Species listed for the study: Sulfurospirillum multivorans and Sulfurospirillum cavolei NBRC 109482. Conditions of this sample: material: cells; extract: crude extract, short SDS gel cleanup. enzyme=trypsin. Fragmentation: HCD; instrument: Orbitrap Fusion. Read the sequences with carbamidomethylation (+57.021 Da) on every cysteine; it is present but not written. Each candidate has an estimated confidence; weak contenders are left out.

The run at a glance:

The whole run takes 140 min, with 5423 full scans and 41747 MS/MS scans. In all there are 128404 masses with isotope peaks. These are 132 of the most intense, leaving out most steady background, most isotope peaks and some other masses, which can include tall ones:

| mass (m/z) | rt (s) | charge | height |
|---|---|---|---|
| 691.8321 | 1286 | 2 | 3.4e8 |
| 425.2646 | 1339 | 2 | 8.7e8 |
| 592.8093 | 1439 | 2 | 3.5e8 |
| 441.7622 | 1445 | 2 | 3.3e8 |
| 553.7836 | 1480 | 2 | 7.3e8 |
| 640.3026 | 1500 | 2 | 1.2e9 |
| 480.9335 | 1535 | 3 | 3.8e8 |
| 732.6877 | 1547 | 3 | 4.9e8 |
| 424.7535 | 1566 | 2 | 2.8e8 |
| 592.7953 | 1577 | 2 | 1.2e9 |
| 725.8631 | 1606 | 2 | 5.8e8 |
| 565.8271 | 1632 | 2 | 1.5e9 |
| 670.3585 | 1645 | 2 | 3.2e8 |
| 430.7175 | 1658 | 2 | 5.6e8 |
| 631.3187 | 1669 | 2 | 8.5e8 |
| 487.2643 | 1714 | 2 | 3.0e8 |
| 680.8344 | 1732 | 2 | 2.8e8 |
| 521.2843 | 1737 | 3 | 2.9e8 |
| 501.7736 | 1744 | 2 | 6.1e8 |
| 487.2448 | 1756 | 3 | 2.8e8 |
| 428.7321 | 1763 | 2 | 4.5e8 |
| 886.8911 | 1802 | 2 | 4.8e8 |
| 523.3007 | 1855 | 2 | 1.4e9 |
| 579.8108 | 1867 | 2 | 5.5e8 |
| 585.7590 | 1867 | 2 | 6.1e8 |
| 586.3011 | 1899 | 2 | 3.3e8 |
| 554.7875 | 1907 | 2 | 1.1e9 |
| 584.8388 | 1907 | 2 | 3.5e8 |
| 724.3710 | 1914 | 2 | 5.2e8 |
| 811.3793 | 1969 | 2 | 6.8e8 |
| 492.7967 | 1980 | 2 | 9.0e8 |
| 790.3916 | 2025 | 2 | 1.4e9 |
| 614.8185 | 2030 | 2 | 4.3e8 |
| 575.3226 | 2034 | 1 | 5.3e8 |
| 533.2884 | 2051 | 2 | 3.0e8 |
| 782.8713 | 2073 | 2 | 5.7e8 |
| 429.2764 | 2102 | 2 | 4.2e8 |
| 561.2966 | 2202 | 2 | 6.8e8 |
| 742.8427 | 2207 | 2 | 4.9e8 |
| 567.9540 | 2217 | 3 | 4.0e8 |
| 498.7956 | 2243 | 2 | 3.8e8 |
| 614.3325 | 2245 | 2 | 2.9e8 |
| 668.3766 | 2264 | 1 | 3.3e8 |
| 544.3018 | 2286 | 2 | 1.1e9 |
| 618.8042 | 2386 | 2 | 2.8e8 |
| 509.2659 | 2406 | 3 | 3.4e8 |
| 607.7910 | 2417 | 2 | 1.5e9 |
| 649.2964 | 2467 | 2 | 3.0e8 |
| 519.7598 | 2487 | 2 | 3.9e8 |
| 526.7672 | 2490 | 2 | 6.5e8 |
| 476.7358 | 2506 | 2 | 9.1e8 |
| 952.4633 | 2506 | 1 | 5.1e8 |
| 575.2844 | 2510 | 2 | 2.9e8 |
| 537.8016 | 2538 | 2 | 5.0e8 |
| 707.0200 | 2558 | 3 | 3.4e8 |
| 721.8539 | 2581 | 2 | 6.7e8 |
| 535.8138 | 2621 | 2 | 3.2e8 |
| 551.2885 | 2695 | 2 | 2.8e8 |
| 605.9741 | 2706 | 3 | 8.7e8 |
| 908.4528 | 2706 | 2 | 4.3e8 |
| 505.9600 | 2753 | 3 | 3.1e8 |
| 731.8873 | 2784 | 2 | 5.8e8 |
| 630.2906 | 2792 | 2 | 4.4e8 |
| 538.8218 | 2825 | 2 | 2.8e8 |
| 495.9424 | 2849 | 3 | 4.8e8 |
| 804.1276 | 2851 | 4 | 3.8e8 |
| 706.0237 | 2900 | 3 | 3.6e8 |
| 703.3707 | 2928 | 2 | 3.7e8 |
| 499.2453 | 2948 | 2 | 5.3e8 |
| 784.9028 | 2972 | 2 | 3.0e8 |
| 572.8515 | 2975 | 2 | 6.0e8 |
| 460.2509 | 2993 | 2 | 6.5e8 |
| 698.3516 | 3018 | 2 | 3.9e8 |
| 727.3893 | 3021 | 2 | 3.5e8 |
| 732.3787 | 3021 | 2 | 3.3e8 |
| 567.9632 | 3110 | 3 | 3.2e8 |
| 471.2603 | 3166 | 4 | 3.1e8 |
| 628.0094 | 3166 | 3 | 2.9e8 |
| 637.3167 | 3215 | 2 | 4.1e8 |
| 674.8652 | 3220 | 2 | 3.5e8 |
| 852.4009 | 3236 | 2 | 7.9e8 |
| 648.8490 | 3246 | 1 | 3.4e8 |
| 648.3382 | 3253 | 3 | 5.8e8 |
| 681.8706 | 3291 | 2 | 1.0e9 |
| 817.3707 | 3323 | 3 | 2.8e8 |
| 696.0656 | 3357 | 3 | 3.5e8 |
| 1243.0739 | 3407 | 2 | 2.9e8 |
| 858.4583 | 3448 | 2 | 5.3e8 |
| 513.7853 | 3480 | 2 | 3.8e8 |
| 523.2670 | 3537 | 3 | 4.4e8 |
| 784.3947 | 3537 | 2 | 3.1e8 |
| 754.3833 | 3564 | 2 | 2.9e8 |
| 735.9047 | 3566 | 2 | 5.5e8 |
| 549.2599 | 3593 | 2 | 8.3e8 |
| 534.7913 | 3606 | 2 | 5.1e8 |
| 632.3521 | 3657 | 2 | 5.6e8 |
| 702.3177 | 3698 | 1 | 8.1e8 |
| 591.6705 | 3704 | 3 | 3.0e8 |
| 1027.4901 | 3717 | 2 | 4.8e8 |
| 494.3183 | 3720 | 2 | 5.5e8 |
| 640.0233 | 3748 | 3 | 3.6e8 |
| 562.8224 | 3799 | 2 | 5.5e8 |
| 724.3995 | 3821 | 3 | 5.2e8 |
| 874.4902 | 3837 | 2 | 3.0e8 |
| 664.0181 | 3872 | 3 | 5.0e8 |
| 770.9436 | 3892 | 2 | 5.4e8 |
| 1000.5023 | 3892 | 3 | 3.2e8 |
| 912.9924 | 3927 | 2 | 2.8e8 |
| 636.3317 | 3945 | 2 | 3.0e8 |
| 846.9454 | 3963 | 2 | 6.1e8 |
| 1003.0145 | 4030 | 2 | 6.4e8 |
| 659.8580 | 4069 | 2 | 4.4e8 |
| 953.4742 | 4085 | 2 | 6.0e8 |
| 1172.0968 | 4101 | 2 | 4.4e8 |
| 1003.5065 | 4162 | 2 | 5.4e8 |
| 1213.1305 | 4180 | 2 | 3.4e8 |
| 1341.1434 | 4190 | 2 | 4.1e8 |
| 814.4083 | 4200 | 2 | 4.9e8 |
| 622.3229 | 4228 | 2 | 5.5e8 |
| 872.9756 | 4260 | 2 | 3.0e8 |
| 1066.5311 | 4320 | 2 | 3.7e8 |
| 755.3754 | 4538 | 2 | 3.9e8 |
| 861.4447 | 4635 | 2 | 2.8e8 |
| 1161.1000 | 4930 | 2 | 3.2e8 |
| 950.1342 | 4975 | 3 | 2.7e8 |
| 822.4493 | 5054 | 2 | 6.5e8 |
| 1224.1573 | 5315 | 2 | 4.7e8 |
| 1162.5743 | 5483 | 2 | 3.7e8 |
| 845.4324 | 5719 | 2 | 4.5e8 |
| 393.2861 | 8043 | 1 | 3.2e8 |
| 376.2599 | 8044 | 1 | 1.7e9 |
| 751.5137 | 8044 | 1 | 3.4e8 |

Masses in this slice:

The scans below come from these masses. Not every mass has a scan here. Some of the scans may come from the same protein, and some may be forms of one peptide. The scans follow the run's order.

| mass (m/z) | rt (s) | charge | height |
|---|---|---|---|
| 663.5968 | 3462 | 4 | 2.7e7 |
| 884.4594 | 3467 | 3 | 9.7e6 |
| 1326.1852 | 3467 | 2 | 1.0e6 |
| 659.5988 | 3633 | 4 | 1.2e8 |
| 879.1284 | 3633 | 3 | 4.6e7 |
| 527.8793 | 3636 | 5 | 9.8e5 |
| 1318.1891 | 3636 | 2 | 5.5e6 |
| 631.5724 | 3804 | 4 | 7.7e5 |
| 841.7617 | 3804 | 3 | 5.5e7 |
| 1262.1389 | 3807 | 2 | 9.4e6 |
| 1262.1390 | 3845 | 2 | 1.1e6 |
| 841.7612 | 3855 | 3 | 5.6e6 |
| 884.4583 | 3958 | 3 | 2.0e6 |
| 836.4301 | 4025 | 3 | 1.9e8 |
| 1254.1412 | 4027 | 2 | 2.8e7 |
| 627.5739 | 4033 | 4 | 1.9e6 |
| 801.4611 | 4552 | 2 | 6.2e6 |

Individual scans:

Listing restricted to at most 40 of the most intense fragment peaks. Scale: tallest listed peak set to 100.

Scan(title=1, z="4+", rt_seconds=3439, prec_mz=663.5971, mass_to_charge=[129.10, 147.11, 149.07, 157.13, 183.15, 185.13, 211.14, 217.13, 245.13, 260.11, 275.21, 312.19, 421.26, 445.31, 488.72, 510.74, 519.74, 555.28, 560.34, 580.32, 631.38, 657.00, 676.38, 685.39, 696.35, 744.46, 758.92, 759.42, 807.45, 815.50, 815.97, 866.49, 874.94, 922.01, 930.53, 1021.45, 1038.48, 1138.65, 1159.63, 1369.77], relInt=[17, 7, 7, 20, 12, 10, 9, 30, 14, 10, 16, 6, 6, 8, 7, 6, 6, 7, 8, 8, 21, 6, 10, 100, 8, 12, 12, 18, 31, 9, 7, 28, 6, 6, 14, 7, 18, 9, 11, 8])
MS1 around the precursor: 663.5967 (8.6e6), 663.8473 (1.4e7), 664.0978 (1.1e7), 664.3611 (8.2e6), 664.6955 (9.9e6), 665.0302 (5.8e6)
Interpreted peaks:
- y1-H2O, 129.10
- y1, 147.11
- a2, 157.13
- int(PL-CO), 183.15
- b2, 185.13
- int(PL), 211.14
- int(PF-CO), 217.13
- int(PF), 245.13
- y2, 275.21
- int(PLT), 312.19
- b4, 421.26
- y4, 445.31
- b11-H2O++, 510.74
- b11++, 519.74
- int(PLTQD), 555.28
- y5, 560.34
- y11++, 580.32
- y6, 631.38
- y13-H2O++, 676.38
- y13++, 685.39
- b7, 696.35
- y7, 744.46
- y14++, 758.92
- y14++ isotope, 759.42
- y15++, 807.45
- y8, 815.50
- y9, 930.53
- b11-NH3, 1021.45
- b11, 1038.48
- y11, 1159.63
- y13, 1369.77
Best match: AIVHAGM[Oxidation]GNGNPFPLTQDALADAVKK (almost certain)

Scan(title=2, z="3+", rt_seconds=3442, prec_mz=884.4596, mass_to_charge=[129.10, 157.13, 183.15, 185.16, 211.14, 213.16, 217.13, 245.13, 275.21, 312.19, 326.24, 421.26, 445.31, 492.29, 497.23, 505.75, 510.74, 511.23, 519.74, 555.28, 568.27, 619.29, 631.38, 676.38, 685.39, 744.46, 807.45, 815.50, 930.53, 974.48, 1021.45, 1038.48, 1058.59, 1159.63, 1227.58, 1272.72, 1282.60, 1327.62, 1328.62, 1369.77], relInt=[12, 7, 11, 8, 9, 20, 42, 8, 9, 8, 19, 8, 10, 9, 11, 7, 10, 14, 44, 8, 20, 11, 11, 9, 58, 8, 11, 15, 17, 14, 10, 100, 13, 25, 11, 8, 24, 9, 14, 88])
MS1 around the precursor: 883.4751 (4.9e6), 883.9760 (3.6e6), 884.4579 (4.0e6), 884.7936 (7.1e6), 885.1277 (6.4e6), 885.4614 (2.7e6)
Same neutral mass as scan 1, in a different charge state and at about the same time. The peaks in common include that scan's y6, y7, y8, y9, y11, y13, y13++ and y15++.
Interpreted peaks:
- y1-H2O, 129.10
- a2, 157.13
- int(PL-CO), 183.15
- int(IV-CO), 185.16
- int(PL), 211.14
- int(IV), 213.16
- int(PF-CO), 217.13
- int(PF), 245.13
- y2, 275.21
- int(PLT), 312.19
- b4, 421.26
- y4, 445.31
- b5, 492.29
- b11-H2O++, 510.74
- b11-NH3++, 511.23
- b11++, 519.74
- int(PLTQD), 555.28
- b12++, 568.27
- y6, 631.38
- y13-H2O++, 676.38
- y13++, 685.39
- y7, 744.46
- y15++, 807.45
- y8, 815.50
- y9, 930.53
- b11-CH4SO, 974.48
- b11-NH3, 1021.45
- b11, 1038.48
- y10, 1058.59
- y11, 1159.63
- y12, 1272.72
- b13, 1282.60
- y13, 1369.77
Best match: AIVHAGM[Oxidation]GNGNPFPLTQDALADAVKK (almost certain)

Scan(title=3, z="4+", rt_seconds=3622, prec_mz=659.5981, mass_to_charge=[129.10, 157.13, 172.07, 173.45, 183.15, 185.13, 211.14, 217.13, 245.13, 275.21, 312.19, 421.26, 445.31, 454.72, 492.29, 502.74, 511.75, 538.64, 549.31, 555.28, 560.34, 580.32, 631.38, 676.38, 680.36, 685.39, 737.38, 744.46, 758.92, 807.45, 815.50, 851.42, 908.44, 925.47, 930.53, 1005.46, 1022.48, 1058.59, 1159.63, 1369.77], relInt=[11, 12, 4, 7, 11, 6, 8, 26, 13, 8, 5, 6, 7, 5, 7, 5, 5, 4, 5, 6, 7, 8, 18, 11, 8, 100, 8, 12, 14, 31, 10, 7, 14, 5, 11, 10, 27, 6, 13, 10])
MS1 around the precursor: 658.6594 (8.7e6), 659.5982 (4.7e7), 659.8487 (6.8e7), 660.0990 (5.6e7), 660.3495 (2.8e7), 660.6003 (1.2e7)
Compared with scan 2, the neutral mass is about 15.99 Da lighter. The peaks in common include that scan's y7, y8, y9, y10, y11, y13, y13++ and y15++. Shifted by that mass, divided by the ion's charge: that scan's b11 to 1022.48, b11++ to 511.75.
Interpreted peaks:
- y1-H2O, 129.10
- a2, 157.13
- int(GN), 172.07
- int(PL-CO), 183.15
- b2, 185.13
- int(PL), 211.14
- int(PF-CO), 217.13
- int(PF), 245.13
- y2, 275.21
- int(PLT), 312.19
- b4, 421.26
- y4, 445.31
- b10++, 454.72
- b5, 492.29
- b11-H2O++, 502.74
- b11++, 511.75
- y15+++, 538.64
- b6, 549.31
- int(PLTQD), 555.28
- y5, 560.34
- y11++, 580.32
- y6, 631.38
- y13-H2O++, 676.38
- b7, 680.36
- y13++, 685.39
- b8, 737.38
- y7, 744.46
- y14++, 758.92
- y15++, 807.45
- y8, 815.50
- b9, 851.42
- b10, 908.44
- y9, 930.53
- b11-NH3, 1005.46
- b11, 1022.48
- y10, 1058.59
- y11, 1159.63
- y13, 1369.77
Best match: AIVHAGMGNGNPFPLTQDALADAVKK (almost certain)

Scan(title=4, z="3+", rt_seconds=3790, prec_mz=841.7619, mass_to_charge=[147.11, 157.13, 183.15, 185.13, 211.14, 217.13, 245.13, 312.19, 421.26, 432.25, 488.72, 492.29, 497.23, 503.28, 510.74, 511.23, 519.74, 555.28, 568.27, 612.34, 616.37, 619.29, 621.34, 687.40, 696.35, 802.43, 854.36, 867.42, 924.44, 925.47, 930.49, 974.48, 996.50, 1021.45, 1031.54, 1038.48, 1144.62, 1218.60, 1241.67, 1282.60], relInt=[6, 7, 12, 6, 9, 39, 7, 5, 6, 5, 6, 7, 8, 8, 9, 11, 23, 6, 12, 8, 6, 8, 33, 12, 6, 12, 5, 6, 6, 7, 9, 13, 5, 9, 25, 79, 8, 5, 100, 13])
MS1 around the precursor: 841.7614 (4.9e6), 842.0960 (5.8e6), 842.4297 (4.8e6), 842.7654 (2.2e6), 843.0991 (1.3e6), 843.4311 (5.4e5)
Against scan 2, this peptide measures about 128.09 Da lighter. Shared peaks include that scan's b4, b5, b11, b11++, b12++ and b13. Shifted by that mass: scan 2's y2 to 147.11 (y1 here), y6 to 503.28 (y5 here), y7 to 616.37 (y6 here), y8 to 687.40 (y7 here), y9 to 802.43 (y8 here).
Interpreted peaks:
- y1, 147.11
- a2, 157.13
- int(PL-CO), 183.15
- b2, 185.13
- int(PL), 211.14
- int(PF-CO), 217.13
- int(PF), 245.13
- int(PLT), 312.19
- b4, 421.26
- y4, 432.25
- b5, 492.29
- y5, 503.28
- b11-H2O++, 510.74
- b11-NH3++, 511.23
- b11++, 519.74
- int(PLTQD), 555.28
- b12++, 568.27
- y12-H2O++, 612.34
- y6, 616.37
- y12++, 621.34
- y7, 687.40
- b7, 696.35
- y8, 802.43
- b9, 867.42
- b10, 924.44
- y9, 930.49
- b11-CH4SO, 974.48
- b11-NH3, 1021.45
- y10, 1031.54
- b11, 1038.48
- y11, 1144.62
- b13-CH4SO, 1218.60
- y12, 1241.67
- b13, 1282.60
Best match: AIVHAGM[Oxidation]GNGNPFPLTQDALADAVK (almost certain)

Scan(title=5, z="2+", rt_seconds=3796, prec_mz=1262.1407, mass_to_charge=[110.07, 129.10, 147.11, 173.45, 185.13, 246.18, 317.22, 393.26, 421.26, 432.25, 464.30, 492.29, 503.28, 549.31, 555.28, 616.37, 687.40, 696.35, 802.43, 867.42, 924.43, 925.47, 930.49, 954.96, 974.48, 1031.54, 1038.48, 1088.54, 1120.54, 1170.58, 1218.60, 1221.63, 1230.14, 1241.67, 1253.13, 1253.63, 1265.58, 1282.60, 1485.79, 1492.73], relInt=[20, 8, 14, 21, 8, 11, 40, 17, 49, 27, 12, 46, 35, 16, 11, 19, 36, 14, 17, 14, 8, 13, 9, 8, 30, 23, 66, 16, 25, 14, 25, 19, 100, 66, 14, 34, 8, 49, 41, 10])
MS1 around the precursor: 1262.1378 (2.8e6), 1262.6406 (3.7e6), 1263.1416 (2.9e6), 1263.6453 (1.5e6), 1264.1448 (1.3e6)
The same neutral mass as scan 4, in a different charge state and at about the same time. The peaks in common include that scan's y4, y5, y6, y7, y8, y9, y10 and y12.
Interpreted peaks:
- immonium H, 110.07
- y1-H2O, 129.10
- y1, 147.11
- b2, 185.13
- y2, 246.18
- y3, 317.22
- a4, 393.26
- b4, 421.26
- y4, 432.25
- a5, 464.30
- b5, 492.29
- y5, 503.28
- b6, 549.31
- int(PLTQD), 555.28
- y6, 616.37
- y7, 687.40
- b7, 696.35
- y8, 802.43
- b9, 867.42
- b10, 924.43
- y9, 930.49
- b11-CH4SO, 974.48
- y10, 1031.54
- b11, 1038.48
- y22-CH4SO++, 1088.54
- y22++, 1120.54
- b13-CH4SO, 1218.60
- precursor-CH4SO++, 1230.14
- y12, 1241.67
- precursor-H2O++, 1253.13
- precursor-NH3++, 1253.63
- b13-NH3, 1265.58
- b13, 1282.60
- y14, 1485.79
- b15, 1492.73
Best match: AIVHAGM[Oxidation]GNGNPFPLTQDALADAVK (almost certain)

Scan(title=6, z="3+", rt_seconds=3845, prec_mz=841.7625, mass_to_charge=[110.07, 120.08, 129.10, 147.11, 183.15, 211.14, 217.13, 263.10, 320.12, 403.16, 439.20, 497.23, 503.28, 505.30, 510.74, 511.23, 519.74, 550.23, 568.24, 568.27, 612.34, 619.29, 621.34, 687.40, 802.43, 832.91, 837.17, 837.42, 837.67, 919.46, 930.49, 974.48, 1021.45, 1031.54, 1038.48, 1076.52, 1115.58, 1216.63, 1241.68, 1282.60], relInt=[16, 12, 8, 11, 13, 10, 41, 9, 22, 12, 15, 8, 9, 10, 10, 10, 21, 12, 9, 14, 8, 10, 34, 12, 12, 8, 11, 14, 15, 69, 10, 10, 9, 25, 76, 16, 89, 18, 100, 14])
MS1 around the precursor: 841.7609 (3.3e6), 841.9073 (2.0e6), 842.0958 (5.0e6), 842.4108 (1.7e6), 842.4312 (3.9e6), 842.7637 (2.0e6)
Same neutral mass as scan 5, at another charge. Recurring here: scan 5's b13, y1, y5, y7, y8, y9, y10 and y12.
Interpreted peaks:
- immonium H, 110.07
- immonium F, 120.08
- y1-H2O, 129.10
- y1, 147.11
- int(PL-CO), 183.15
- int(PL), 211.14
- y5, 503.28
- b11-H2O++, 510.74
- b11-NH3++, 511.23
- b11++, 519.74
- b12++, 568.27
- y12-H2O++, 612.34
- y12++, 621.34
- y7, 687.40
- y8, 802.43
- y9, 930.49
- b11-CH4SO, 974.48
- b11-NH3, 1021.45
- y10, 1031.54
- b11, 1038.48
- y12, 1241.68
- b13, 1282.60
Best match: AIVHAGM[Oxidation]GNGNPFPLTQDALADAVK (highly likely)

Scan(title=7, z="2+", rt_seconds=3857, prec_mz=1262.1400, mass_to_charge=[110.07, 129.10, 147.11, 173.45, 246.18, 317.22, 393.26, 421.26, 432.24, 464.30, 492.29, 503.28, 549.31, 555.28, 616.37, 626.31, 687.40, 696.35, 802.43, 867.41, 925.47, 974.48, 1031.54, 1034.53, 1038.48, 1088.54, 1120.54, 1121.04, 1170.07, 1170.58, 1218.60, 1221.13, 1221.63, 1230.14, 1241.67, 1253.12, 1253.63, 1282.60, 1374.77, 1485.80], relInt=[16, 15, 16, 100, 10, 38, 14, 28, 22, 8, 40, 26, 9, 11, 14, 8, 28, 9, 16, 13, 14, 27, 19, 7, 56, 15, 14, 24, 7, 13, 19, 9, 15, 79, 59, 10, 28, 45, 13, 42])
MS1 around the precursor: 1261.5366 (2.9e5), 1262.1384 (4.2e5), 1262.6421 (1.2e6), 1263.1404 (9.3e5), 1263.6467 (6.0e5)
Same neutral mass as scan 6, at another charge and at about the same time. The peaks in common include scan 6's b11, b13, y1, y5, y7, y8, y10 and y12.
Interpreted peaks:
- immonium H, 110.07
- y1-H2O, 129.10
- y1, 147.11
- y2, 246.18
- y3, 317.22
- a4, 393.26
- b4, 421.26
- y4, 432.24
- a5, 464.30
- b5, 492.29
- y5, 503.28
- b6, 549.31
- int(PLTQD), 555.28
- y6, 616.37
- int(PLTQDA), 626.31
- y7, 687.40
- b7, 696.35
- y8, 802.43
- b9, 867.41
- b11-CH4SO, 974.48
- y10, 1031.54
- b11, 1038.48
- y22-CH4SO++, 1088.54
- y22++, 1120.54
- y22++ isotope, 1121.04
- y23++, 1170.07
- y23++ isotope, 1170.58
- b13-CH4SO, 1218.60
- precursor-CH4SO++, 1230.14
- y12, 1241.67
- precursor-H2O++, 1253.12
- precursor-NH3++, 1253.63
- b13, 1282.60
- y14, 1485.80
Best match: AIVHAGM[Oxidation]GNGNPFPLTQDALADAVK (almost certain)

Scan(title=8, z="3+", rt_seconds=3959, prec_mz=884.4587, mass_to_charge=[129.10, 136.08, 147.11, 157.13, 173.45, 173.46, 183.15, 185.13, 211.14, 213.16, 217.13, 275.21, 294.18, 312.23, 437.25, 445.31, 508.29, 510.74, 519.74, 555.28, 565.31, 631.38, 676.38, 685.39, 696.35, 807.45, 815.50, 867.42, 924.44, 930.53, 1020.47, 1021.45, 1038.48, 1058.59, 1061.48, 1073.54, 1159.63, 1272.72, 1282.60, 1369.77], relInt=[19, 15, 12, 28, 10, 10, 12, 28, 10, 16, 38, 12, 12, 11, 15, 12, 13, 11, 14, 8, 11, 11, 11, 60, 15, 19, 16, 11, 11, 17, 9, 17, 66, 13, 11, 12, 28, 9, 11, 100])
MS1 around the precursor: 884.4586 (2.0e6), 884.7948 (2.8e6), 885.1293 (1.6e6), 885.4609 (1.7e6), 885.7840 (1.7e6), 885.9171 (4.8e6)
The same precursor as scan 2, but 9 min later. A modification may sit on another residue here, which would move the fragments between the two sites. Shared peaks include that scan's y8, y9, y10, y11, y12, y13, y13++ and y15++.
Interpreted peaks:
- y1-H2O, 129.10
- y1, 147.11
- a2, 157.13
- int(PL-CO), 183.15
- b2, 185.13
- int(PL), 211.14
- int(IV), 213.16
- y2, 275.21
- b4, 437.25
- y4, 445.31
- b5, 508.29
- b11-H2O++, 510.74
- b11++, 519.74
- int(PLTQD), 555.28
- b6, 565.31
- y6, 631.38
- y13-H2O++, 676.38
- y13++, 685.39
- b7, 696.35
- y15++, 807.45
- y8, 815.50
- b9, 867.42
- b10, 924.44
- y9, 930.53
- b11-H2O, 1020.47
- b11-NH3, 1021.45
- b11, 1038.48
- y10, 1058.59
- y11, 1159.63
- y12, 1272.72
- b13, 1282.60
- y13, 1369.77
Best match: AIVH[Oxidation]AGMGNGNPFPLTQDALADAVKK (highly likely); AIVHAGM[Oxidation]GNGNPFPLTQDALADAVKK (less likely)
The site of the modification is ambiguous.

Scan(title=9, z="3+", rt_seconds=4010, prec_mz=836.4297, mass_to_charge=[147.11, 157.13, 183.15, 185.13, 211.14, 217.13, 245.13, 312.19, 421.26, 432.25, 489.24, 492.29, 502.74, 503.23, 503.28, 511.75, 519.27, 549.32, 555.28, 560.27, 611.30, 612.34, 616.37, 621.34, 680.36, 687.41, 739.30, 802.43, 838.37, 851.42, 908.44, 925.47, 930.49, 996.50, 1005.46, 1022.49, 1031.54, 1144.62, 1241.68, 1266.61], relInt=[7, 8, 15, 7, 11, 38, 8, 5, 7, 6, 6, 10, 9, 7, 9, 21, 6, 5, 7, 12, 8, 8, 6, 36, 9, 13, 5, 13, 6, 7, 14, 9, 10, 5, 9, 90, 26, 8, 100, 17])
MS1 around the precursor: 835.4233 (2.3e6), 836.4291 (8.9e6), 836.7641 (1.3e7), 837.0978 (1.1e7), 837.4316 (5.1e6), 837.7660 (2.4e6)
Relative to scan 4, this peptide measures about 16.00 Da lighter. Recurring here: scan 4's y6, y7, y8, y9, y10, y11, y12 and y12++. Shifted by that mass, divided by the ion's charge: scan 4's b7 to 680.36, b9 to 851.42, b10 to 908.44, b11 to 1022.49, b11++ to 511.75.
Interpreted peaks:
- y1, 147.11
- a2, 157.13
- int(PL-CO), 183.15
- b2, 185.13
- int(PL), 211.14
- int(PF-CO), 217.13
- int(PF), 245.13
- int(PLT), 312.19
- b4, 421.26
- y4, 432.25
- b5, 492.29
- b11-H2O++, 502.74
- b11-NH3++, 503.23
- y5, 503.28
- b11++, 511.75
- b6, 549.32
- int(PLTQD), 555.28
- b12++, 560.27
- y12-H2O++, 612.34
- y6, 616.37
- y12++, 621.34
- b7, 680.36
- y7, 687.41
- y8, 802.43
- b9, 851.42
- b10, 908.44
- y9, 930.49
- b11-NH3, 1005.46
- b11, 1022.49
- y10, 1031.54
- y11, 1144.62
- y12, 1241.68
- b13, 1266.61
Best match: AIVHAGMGNGNPFPLTQDALADAVK (almost certain)

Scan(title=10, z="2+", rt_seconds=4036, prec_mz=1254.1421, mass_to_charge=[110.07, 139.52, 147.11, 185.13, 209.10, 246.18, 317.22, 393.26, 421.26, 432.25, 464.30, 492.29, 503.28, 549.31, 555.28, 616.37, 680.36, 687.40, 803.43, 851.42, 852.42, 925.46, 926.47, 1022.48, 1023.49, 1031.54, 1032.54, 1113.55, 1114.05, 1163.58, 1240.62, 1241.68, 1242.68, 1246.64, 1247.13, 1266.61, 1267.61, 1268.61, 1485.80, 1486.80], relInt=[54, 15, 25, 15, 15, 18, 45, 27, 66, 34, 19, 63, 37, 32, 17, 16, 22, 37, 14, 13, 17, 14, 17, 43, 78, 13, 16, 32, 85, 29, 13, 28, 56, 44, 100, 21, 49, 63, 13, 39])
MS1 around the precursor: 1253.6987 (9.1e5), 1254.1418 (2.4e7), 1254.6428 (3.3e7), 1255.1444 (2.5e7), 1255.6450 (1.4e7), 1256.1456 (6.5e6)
The same neutral mass as scan 9, at another charge and at about the same time. Shared peaks include scan 9's b13, y1, y4, y5, y6, y7, y10 and y12.
Interpreted peaks:
- immonium H, 110.07
- y1, 147.11
- b2, 185.13
- int(HA), 209.10
- y2, 246.18
- y3, 317.22
- a4, 393.26
- b4, 421.26
- y4, 432.25
- a5, 464.30
- b5, 492.29
- y5, 503.28
- b6, 549.31
- int(PLTQD), 555.28
- y6, 616.37
- b7, 680.36
- y7, 687.40
- b9, 851.42
- b11, 1022.48
- y10, 1031.54
- y10 isotope, 1032.54
- y12, 1241.68
- b13, 1266.61
- y14, 1485.80
Best match: AIVHAGMGNGNPFPLTQDALADAVK (almost certain)

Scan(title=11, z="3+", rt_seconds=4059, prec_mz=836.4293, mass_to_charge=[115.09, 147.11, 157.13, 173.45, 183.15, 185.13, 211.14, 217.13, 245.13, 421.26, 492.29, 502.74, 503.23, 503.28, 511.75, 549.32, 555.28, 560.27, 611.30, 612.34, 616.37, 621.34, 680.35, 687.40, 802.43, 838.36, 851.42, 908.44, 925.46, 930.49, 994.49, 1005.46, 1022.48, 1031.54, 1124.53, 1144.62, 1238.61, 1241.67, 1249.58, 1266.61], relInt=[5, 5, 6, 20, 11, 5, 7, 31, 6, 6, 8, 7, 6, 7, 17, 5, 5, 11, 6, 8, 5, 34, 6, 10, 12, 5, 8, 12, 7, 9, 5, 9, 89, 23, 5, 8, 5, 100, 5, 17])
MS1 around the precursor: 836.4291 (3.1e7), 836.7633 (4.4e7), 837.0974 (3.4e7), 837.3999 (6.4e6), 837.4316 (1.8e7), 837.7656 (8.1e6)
Same precursor as scan 9. Recurring here: scan 9's y6, y7, y8, y9, y10, y11, y12 and y12++.
Interpreted peaks:
- y1, 147.11
- a2, 157.13
- int(PL-CO), 183.15
- b2, 185.13
- int(PL), 211.14
- int(PF-CO), 217.13
- int(PF), 245.13
- b4, 421.26
- b5, 492.29
- b11-H2O++, 502.74
- b11-NH3++, 503.23
- y5, 503.28
- b11++, 511.75
- b6, 549.32
- int(PLTQD), 555.28
- b12++, 560.27
- y12-H2O++, 612.34
- y6, 616.37
- y12++, 621.34
- b7, 680.35
- y7, 687.40
- y8, 802.43
- b9, 851.42
- b10, 908.44
- y9, 930.49
- b20-NH3++, 994.49
- b11-NH3, 1005.46
- b11, 1022.48
- y10, 1031.54
- y11, 1144.62
- a13, 1238.61
- y12, 1241.67
- b13-NH3, 1249.58
- b13, 1266.61
Best match: AIVHAGMGNGNPFPLTQDALADAVK (almost certain)

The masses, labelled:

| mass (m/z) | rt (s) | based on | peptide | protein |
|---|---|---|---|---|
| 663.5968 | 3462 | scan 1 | AIVHAGM[Oxidation]GNGNPFPLTQDALADAVKK | ansA |
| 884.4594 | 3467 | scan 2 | AIVHAGM[Oxidation]GNGNPFPLTQDALADAVKK | ansA |
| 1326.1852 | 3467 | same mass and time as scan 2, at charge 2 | AIVHAGM[Oxidation]GNGNPFPLTQDALADAVKK | ansA |
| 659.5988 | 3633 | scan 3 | AIVHAGMGNGNPFPLTQDALADAVKK | ansA |
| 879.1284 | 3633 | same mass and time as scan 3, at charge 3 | AIVHAGMGNGNPFPLTQDALADAVKK | ansA |
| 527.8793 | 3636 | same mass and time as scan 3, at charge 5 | AIVHAGMGNGNPFPLTQDALADAVKK | ansA |
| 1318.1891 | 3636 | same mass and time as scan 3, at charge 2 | AIVHAGMGNGNPFPLTQDALADAVKK | ansA |
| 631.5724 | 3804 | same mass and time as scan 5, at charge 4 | AIVHAGM[Oxidation]GNGNPFPLTQDALADAVK | ansA |
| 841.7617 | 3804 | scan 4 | AIVHAGM[Oxidation]GNGNPFPLTQDALADAVK | ansA |
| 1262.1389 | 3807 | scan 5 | AIVHAGM[Oxidation]GNGNPFPLTQDALADAVK | ansA |
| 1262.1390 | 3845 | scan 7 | AIVHAGM[Oxidation]GNGNPFPLTQDALADAVK | ansA |
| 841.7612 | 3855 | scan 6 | AIVHAGM[Oxidation]GNGNPFPLTQDALADAVK | ansA |
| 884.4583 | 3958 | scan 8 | AIVH[Oxidation]AGMGNGNPFPLTQDALADAVKK (site uncertain) | ansA |
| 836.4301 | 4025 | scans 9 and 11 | AIVHAGMGNGNPFPLTQDALADAVK | ansA |
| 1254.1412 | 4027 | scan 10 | AIVHAGMGNGNPFPLTQDALADAVK | ansA |
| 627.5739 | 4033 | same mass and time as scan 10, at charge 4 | AIVHAGMGNGNPFPLTQDALADAVK | ansA |
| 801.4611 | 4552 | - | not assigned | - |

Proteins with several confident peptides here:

- Scans 1, 2, 3, 4, 5, 6, 7, 8, 9, 10 and 11: 2 peptides of L-asparagine amidohydrolase (ansA, A0AA86AQI4). These scans cover residues 260-285 of its 348 residues.